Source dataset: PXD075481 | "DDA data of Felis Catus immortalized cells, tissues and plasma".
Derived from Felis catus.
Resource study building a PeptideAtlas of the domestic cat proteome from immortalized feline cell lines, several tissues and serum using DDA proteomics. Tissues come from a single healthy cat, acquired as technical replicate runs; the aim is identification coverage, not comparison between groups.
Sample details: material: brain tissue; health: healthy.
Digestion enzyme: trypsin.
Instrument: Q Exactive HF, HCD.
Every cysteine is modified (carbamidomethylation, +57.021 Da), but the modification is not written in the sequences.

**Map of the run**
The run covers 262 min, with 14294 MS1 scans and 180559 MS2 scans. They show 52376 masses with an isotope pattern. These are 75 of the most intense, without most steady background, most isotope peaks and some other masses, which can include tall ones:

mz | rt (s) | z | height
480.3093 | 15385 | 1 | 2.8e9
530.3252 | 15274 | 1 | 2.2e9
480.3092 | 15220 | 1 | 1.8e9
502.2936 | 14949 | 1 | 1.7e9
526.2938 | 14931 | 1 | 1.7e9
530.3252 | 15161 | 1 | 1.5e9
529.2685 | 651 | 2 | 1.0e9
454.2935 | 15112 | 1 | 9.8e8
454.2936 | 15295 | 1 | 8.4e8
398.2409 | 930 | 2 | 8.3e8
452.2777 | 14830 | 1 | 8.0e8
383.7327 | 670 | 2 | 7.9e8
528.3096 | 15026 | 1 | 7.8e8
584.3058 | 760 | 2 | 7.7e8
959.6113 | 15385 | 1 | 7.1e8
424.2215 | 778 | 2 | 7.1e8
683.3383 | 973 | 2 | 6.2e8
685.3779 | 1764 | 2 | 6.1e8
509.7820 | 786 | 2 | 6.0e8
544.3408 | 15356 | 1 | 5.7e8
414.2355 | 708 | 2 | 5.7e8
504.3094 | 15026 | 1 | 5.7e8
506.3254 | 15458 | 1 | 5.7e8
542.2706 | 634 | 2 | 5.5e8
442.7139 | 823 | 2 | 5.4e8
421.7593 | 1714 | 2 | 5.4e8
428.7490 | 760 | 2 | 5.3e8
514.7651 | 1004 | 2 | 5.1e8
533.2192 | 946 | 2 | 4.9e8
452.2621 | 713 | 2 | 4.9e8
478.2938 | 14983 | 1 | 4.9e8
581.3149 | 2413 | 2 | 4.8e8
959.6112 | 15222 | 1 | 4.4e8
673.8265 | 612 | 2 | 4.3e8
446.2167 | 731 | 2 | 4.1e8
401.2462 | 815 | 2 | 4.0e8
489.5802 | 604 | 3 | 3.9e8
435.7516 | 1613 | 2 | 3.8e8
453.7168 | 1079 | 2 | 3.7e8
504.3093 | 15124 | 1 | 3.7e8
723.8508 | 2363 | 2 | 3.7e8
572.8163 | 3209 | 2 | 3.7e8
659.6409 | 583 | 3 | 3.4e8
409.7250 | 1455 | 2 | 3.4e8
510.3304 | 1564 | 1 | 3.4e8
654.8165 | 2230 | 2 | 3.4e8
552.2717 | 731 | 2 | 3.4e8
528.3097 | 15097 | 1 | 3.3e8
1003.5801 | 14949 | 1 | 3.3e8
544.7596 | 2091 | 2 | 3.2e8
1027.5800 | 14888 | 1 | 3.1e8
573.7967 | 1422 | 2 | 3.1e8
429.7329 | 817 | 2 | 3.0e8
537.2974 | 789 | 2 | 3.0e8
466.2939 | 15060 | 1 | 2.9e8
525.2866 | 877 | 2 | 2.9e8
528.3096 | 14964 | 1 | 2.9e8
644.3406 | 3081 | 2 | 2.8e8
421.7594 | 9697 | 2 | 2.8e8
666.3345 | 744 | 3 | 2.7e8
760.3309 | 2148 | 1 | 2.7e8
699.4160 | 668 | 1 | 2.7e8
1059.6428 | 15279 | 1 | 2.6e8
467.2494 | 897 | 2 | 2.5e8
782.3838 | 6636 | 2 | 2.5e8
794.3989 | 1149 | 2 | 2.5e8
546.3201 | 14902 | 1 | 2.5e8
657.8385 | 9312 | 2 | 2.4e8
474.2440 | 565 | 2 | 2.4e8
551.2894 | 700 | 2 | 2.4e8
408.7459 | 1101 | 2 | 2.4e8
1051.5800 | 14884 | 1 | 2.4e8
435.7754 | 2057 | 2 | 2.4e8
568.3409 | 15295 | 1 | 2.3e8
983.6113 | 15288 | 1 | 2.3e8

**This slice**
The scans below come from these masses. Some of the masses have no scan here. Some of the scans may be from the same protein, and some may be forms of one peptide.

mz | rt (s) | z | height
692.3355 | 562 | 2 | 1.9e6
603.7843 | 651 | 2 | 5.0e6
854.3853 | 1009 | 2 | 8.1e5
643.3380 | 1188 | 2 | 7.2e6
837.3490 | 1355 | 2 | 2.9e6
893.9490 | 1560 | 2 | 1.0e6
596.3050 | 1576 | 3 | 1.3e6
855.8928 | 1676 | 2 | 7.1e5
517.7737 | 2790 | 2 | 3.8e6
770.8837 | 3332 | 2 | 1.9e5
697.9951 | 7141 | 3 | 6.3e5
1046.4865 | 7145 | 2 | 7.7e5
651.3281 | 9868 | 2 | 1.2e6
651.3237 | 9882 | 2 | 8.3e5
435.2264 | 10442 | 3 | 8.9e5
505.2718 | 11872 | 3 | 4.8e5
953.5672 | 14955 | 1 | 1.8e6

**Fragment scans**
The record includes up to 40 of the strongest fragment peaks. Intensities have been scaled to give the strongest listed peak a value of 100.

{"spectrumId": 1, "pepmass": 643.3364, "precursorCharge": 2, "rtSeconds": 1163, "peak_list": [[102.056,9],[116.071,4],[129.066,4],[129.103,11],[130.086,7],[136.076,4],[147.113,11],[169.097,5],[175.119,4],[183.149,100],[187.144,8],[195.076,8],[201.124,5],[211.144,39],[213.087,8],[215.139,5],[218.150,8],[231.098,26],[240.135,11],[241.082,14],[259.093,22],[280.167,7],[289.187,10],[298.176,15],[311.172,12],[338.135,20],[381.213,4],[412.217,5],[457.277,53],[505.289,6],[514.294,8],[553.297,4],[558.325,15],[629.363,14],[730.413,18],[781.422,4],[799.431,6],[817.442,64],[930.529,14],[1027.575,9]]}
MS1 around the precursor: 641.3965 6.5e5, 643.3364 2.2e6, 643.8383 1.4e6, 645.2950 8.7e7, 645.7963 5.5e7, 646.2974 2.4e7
Best hit: EEPLSTATPAAAK (almost certain, 99%)
Fragment annotation: 183.149 = int PL-CO; 817.442 = y9; 457.277 = y5; 211.144 = int PL; 231.098 = a2; 259.093 = b2; 338.135 = b3-H2O; 730.413 = y8; 298.176 = int PLS; 558.325 = y6; 930.529 = y10; 241.082 = b2-H2O; 629.363 = y7; 311.172 = int PAAA; 147.113 = y1; 240.135 = int PAA; 129.103 = y1-H2O; 289.187 = y3; 1027.575 = y11; 102.056 = a1; 218.150 = y2; 514.294 = y11²⁺; 280.167 = int PLS-H2O; 130.086 = y1-NH3; 505.289 = y11-H2O²⁺; 799.431 = y9-H2O; 169.097 = int PA; 201.124 = y2-NH3

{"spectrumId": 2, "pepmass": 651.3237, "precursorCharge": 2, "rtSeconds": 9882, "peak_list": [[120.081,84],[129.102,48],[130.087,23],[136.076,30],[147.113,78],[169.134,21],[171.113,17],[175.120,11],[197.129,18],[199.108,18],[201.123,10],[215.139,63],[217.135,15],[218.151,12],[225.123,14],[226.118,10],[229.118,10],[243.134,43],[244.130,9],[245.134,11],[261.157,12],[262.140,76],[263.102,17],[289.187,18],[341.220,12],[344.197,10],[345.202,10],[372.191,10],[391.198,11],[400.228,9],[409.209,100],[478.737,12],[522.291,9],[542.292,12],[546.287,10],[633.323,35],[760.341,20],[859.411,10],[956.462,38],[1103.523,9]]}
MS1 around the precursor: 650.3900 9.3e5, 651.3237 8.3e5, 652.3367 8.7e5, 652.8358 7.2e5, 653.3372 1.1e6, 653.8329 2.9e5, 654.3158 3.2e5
Best hit: TPFPVACEAPGR (almost certain, 99%)
Fragment annotation: 120.081 = immonium F; 956.462 = y9; 760.341 = y7; 199.108 = b2; 171.113 = a2; 542.292 = b5; 478.737 = y9²⁺; 175.120 = y1; 859.411 = y8; 226.118 = int APG; 344.197 = int FPV; 1103.523 = y10; 400.228 = y4

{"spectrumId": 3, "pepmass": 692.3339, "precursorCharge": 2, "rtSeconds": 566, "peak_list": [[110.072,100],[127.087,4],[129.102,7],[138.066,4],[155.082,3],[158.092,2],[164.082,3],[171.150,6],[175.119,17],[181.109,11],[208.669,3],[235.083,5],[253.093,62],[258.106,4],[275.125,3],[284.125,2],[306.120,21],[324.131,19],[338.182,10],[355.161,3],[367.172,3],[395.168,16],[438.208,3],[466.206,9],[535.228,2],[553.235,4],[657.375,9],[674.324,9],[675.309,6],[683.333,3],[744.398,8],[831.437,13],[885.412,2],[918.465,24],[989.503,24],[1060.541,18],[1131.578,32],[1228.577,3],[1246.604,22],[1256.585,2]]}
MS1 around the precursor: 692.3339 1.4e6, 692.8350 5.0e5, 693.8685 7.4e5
Best hit: HDAAASSSPATAAAR (almost certain, 99%)
Fragment annotation: 110.072 = immonium H; 253.093 = b2; 1131.578 = y13; 918.465 = y10; 989.503 = y11; 1246.604 = y14; 306.120 = b3-H2O; 324.131 = b3; 1060.541 = y12; 175.119 = y1; 395.168 = b4; 831.437 = y9; 657.375 = y7; 466.206 = b5; 744.398 = y8; 235.083 = b2-H2O; 553.235 = b6; 438.208 = a5; 367.172 = a4; 683.333 = prec-H2O²⁺; 535.228 = b6-H2O; 158.092 = y1-NH3

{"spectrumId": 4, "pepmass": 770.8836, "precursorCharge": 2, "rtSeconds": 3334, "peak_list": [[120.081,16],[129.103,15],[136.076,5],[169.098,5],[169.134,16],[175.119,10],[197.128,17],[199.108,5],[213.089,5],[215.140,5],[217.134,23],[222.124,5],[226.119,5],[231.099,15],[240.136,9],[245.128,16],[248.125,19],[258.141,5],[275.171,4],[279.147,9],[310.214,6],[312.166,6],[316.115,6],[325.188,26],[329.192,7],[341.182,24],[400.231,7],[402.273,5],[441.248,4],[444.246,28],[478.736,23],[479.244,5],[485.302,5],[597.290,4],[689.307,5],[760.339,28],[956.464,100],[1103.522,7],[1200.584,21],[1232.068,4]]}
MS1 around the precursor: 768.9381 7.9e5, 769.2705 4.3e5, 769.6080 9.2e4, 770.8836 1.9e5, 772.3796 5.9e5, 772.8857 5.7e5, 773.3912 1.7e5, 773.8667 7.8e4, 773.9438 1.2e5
Against scan 2, the neutral mass is about 239.12 Da heavier. The peaks in common include that scan's y1, y4, y7, y9, y9²⁺ and y10.
Best hit: [-17.0265]-QKTPFPVACEAPGR (almost certain, 99%)
Fragment annotation: 956.464 = y9; 760.339 = y7; 341.182 = b3; 217.134 = int PF-CO; 478.736 = y9²⁺; 1200.584 = y11; 197.128 = int PV; 169.134 = int PV-CO; 120.081 = immonium F; 245.128 = int PF; 175.119 = y1; 240.136 = b2; 400.231 = y4; 1103.522 = y10; 329.192 = y3; 312.166 = y3-NH3; 689.307 = y6; 169.098 = int AP; 199.108 = int TP; 222.124 = b2-H2O; 226.119 = int APG; 441.248 = int PFPV

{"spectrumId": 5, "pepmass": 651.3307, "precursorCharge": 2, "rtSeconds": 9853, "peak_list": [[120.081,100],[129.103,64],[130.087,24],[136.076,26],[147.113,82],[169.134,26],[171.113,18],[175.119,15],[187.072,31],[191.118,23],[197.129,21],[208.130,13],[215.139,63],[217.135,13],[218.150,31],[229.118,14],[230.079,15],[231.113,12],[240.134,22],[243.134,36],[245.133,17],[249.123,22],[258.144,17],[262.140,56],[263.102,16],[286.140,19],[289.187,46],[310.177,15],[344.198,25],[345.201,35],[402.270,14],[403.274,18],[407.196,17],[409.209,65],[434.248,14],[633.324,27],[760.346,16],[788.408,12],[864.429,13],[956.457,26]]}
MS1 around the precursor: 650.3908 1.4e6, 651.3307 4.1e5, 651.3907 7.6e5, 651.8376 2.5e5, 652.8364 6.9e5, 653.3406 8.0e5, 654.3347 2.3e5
Best hit: TPFPVACEAPGR (about even, 50%); or TFPPVACEAPGR (less likely, 15%)
Two adjacent residues could be the other way round.
Fragment annotation, taking the likeliest candidate: 120.081 = immonium F; 956.457 = y9; 171.113 = a2; 760.346 = y7; 175.119 = y1

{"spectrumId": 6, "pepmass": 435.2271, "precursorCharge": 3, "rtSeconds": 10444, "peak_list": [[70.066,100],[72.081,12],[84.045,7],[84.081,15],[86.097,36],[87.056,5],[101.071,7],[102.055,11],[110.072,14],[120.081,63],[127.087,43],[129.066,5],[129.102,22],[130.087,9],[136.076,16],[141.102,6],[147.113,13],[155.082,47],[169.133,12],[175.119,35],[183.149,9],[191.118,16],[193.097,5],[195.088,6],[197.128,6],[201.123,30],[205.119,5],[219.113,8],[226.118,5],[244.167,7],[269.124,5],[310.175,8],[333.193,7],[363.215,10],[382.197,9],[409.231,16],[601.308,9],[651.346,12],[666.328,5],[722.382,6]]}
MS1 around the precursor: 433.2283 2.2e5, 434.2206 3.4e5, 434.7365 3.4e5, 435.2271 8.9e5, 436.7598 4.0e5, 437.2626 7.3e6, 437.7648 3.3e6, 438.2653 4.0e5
Best hit: SGPVAEPGAEPHR (highly likely, 90%)
Fragment annotation: 70.066 = immonium P; 175.119 = y1; 409.231 = y3; 110.072 = immonium H; 72.081 = immonium V; 102.055 = immonium E; 382.197 = y7²⁺; 84.045 = immonium E-H2O; 205.119 = y3²⁺; 666.328 = y6; 226.118 = int PGA

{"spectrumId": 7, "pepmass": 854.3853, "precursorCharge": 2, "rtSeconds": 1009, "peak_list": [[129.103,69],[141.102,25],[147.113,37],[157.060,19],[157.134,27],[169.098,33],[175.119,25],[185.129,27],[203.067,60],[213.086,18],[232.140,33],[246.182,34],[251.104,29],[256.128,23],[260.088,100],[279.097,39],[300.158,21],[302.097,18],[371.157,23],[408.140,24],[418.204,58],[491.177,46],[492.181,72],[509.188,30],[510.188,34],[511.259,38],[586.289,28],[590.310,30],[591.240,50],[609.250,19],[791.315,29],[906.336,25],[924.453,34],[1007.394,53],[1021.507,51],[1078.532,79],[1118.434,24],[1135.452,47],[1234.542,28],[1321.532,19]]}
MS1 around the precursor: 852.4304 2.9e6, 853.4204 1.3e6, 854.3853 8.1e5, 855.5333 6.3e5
Best hit: IADSSVQTDEEDGEGR (highly likely, 90%)
Fragment annotation: 418.204 = y4; 1007.394 = y9; 1135.452 = y10; 232.140 = y2; 791.315 = y7; 185.129 = b2; 157.134 = a2; 906.336 = y8; 175.119 = y1; 1118.434 = y10-NH3; 300.158 = b3; 609.250 = y11-NH3²⁺; 1321.532 = y12; 302.097 = int EDG

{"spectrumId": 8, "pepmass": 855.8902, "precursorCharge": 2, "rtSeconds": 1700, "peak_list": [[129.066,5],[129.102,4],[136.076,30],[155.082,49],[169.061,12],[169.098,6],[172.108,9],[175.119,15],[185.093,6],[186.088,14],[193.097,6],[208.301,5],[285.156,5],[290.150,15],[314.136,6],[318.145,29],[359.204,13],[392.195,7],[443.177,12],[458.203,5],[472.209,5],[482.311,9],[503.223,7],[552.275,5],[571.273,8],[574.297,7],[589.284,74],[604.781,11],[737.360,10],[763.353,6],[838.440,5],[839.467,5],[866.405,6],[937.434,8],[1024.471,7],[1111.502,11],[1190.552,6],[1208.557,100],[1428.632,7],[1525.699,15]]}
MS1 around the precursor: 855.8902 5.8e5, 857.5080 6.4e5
Best hit: GQPGYPSSAEYSQPSR (almost certain, 99%)
Fragment annotation: 1208.557 = y11; 155.082 = int PG; 136.076 = immonium Y; 318.145 = int PGY; 175.119 = y1; 1525.699 = y14; 186.088 = b2; 359.204 = y3; 169.061 = b2-NH3; 604.781 = y11²⁺; 1111.502 = y10; 737.360 = y6; 937.434 = y8; 1024.471 = y9; 503.223 = b5; 574.297 = y5; 1428.632 = y13; 1190.552 = y11-H2O; 866.405 = y7; 185.093 = int PS; 763.353 = y14²⁺

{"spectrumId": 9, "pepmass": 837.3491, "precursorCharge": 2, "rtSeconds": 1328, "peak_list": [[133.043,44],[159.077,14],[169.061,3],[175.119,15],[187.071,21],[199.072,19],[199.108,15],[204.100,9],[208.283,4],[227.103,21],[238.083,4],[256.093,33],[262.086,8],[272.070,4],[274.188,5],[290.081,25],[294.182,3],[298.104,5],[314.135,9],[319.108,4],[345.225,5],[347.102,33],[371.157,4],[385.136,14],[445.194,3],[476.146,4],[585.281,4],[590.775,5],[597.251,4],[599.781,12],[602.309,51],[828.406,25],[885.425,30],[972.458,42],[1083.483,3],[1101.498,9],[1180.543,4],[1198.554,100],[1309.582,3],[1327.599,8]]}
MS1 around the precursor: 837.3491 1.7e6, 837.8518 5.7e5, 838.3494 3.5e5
Best hit: DACEPESGPEPCAVR (almost certain, 99%)
Fragment annotation: 1198.554 = y11; 602.309 = y5; 133.043 = immonium C(cam); 972.458 = y9; 347.102 = b3; 885.425 = y8; 828.406 = y7; 290.081 = int CE; 227.103 = int EP; 187.071 = b2; 175.119 = y1; 199.108 = int EP-CO; 159.077 = a2; 599.781 = y11²⁺; 1101.498 = y10; 314.135 = int PES; 262.086 = int CE-CO; 1327.599 = y12; 345.225 = y3; 274.188 = y2; 590.775 = y11-H2O²⁺; 585.281 = y5-NH3; 1180.543 = y11-H2O; 371.157 = int PESG; 597.251 = int PESGPE; 319.108 = a3; 476.146 = b4; 272.070 = int CE-H2O; 1083.483 = y10-H2O; 1309.582 = y12-H2O; 169.061 = b2-H2O

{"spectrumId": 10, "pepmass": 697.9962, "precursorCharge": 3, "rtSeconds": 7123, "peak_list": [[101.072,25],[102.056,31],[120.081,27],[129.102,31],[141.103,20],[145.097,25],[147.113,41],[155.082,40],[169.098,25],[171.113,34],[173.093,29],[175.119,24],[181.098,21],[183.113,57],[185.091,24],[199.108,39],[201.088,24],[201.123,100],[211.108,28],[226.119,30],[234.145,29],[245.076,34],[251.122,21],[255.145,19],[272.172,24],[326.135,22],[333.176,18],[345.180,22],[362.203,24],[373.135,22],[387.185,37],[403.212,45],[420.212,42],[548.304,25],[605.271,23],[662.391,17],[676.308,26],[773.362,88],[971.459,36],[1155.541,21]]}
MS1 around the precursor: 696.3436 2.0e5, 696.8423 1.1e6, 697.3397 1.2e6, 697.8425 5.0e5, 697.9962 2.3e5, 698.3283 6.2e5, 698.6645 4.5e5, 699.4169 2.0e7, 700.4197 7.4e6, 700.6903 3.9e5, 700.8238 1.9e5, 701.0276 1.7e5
Best hit: ATAEFSTQTPSPTPASDMPR (highly likely, 90%)
Fragment annotation: 773.362 = y7; 403.212 = y3; 155.082 = b2-H2O; 387.185 = y7²⁺; 971.459 = y9; 102.056 = immonium E; 226.119 = b3-H2O; 173.093 = b2; 120.081 = immonium F; 676.308 = y6; 101.072 = immonium Q; 145.097 = a2; 272.172 = y2; 175.119 = y1; 605.271 = y5; 1155.541 = y11; 255.145 = y2-NH3

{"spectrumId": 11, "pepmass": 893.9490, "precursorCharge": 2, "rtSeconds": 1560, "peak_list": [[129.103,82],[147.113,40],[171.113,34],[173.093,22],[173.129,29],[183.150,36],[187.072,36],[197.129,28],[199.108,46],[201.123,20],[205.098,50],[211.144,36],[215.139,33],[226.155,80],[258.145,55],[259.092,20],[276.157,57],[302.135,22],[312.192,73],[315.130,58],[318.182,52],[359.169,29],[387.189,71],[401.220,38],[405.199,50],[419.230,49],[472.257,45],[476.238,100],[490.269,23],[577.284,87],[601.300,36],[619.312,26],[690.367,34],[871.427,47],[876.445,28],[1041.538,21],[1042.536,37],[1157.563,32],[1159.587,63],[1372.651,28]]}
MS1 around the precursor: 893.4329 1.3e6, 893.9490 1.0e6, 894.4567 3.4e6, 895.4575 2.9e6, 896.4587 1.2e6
Best hit: SLSDPKPLSPTAEESTK (about even, 60%)
Fragment annotation: 129.103 = y1-H2O; 1159.587 = y11; 147.113 = y1; 173.129 = a2; 201.123 = b2

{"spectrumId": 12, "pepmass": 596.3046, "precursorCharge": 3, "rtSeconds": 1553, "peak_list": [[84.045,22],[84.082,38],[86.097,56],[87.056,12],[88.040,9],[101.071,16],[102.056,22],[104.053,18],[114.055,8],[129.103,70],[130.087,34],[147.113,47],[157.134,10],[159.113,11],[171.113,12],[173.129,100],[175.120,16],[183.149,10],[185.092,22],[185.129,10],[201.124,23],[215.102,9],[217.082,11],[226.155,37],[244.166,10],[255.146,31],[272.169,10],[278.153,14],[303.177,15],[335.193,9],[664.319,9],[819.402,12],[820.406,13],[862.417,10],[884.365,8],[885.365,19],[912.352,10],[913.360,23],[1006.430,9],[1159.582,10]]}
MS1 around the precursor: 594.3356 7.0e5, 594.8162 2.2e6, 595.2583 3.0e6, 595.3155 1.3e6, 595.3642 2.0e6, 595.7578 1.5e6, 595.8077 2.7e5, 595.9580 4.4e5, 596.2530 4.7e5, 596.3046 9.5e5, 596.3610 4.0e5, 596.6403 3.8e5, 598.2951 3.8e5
Best hit: SLSDPKPLSPTAEESTK (highly likely, 90%)
Fragment annotation: 173.129 = a2; 129.103 = y1-H2O; 86.097 = immonium L/I; 147.113 = y1; 84.082 = immonium K-NH3; 130.087 = y1-NH3; 201.124 = b2; 84.045 = immonium E-H2O; 102.056 = immonium E; 862.417 = y8; 1159.582 = y11; 664.319 = y6; 88.040 = immonium D; 335.193 = y3

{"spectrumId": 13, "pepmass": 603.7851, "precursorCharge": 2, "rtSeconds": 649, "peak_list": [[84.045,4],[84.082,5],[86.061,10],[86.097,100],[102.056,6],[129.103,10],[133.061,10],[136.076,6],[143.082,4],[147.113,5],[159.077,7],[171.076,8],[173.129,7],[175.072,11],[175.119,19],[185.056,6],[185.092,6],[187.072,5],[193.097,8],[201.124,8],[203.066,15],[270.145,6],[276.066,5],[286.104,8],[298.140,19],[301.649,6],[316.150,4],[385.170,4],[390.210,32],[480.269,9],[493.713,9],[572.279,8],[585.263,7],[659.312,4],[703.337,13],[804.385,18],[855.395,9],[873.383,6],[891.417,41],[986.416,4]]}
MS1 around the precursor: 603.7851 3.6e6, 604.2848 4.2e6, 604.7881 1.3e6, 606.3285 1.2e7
Best hit: DSISTTPDSQR (almost certain, 99%)
Fragment annotation: 86.097 = immonium L/I; 891.417 = y8; 390.210 = y3; 175.119 = y1; 298.140 = b3-H2O; 804.385 = y7; 203.066 = b2; 703.337 = y6; 175.072 = a2; 201.124 = int SI; 585.263 = y5-NH3; 173.129 = int SI-CO; 185.056 = b2-H2O; 301.649 = y5²⁺; 84.045 = immonium Q-NH3; 385.170 = b4-H2O; 316.150 = b3

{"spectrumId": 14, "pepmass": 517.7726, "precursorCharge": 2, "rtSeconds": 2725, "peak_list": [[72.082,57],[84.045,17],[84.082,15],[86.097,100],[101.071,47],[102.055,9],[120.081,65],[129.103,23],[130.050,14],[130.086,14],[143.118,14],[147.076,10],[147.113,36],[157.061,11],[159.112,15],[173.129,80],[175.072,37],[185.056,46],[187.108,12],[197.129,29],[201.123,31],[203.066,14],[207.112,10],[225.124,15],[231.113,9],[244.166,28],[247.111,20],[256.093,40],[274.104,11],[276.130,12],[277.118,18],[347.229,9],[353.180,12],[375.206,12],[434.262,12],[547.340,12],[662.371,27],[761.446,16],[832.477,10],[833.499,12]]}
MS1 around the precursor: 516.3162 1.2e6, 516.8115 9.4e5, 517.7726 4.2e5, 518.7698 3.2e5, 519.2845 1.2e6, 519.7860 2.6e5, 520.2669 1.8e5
Best hit: DSAVDLSSLK (almost certain, 99%)
Fragment annotation: 86.097 = immonium L/I; 173.129 = int LS-CO; 72.082 = immonium V; 185.056 = b2-H2O; 256.093 = b3-H2O; 175.072 = a2; 147.113 = y1; 201.123 = int LS; 662.371 = y6; 129.103 = y1-H2O; 761.446 = y7; 84.082 = immonium K-NH3; 130.086 = y1-NH3; 203.066 = b2; 434.262 = y4; 547.340 = y5; 274.104 = b3; 832.477 = y8; 347.229 = y3

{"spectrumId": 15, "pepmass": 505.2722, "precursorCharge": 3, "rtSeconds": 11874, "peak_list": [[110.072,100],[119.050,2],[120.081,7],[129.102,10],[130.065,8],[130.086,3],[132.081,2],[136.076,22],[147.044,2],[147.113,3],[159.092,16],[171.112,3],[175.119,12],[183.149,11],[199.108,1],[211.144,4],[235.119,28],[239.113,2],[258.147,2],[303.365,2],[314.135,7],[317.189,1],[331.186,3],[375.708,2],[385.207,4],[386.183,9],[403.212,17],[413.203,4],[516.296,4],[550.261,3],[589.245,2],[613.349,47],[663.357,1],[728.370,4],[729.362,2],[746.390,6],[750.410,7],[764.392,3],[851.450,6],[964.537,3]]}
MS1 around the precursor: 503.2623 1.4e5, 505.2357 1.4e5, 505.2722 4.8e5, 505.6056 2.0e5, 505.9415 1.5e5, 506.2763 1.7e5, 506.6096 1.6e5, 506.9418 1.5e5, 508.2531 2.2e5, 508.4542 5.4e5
Best hit: HPTDVLTHPLPMR (almost certain, 99%)
Fragment annotation: 110.072 = immonium H; 613.349 = y5; 235.119 = b2; 403.212 = y3; 175.119 = y1; 183.149 = int PL-CO; 386.183 = y3-NH3; 314.135 = int PTD; 750.410 = y6; 851.450 = y7; 746.390 = b7-H2O; 413.203 = int PTDV; 211.144 = int PL; 516.296 = y4; 964.537 = y8; 550.261 = b5; 171.112 = int PT-CO; 764.392 = b7; 239.113 = int TH; 375.708 = y6²⁺; 199.108 = int PT

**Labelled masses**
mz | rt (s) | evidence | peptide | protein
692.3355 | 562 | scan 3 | HDAAASSSPATAAAR | BSN
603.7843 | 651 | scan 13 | DSISTTPDSQR | BSN
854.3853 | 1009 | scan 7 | IADSSVQTDEEDGEGR | BSN
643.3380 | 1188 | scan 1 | EEPLSTATPAAAK | BSN
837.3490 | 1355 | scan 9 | DACEPESGPEPCAVR | BSN
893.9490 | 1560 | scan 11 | SLSDPKPLSPTAEESTK (uncertain) | BSN, if the peptide is right
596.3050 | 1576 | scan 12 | SLSDPKPLSPTAEESTK | BSN
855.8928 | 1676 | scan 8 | GQPGYPSSAEYSQPSR | BSN
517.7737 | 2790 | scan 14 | DSAVDLSSLK | BSN
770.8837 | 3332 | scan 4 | [-17.0265]-QKTPFPVACEAPGR | BSN
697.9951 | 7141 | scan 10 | ATAEFSTQTPSPTPASDMPR | BSN
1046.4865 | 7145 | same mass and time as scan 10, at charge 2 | ATAEFSTQTPSPTPASDMPR | BSN
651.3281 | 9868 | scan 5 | TPFPVACEAPGR (only a guess) | BSN, if the peptide is right
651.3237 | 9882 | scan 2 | TPFPVACEAPGR | BSN
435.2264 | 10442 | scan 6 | SGPVAEPGAEPHR | BSN
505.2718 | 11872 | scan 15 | HPTDVLTHPLPMR | BSN
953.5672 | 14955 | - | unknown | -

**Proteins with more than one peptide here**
- Scans 1, 2, 3, 4, 6, 7, 8, 9, 10, 12, 13, 14 and 15: 13 peptides of Zinc finger piccolo-type domain-containing protein (BSN, A0ABI7ZKT6). These scans cover residues 1495-1514, 1828-1840, 2008-2017, 2044-2056, 2305-2317, 2472-2485, 2563-2577, 2579-2594, 2644-2658, 2848-2864, 3242-3252 and 3695-3710 of its 3927 residues. Scans 5 and 11 may belong here too.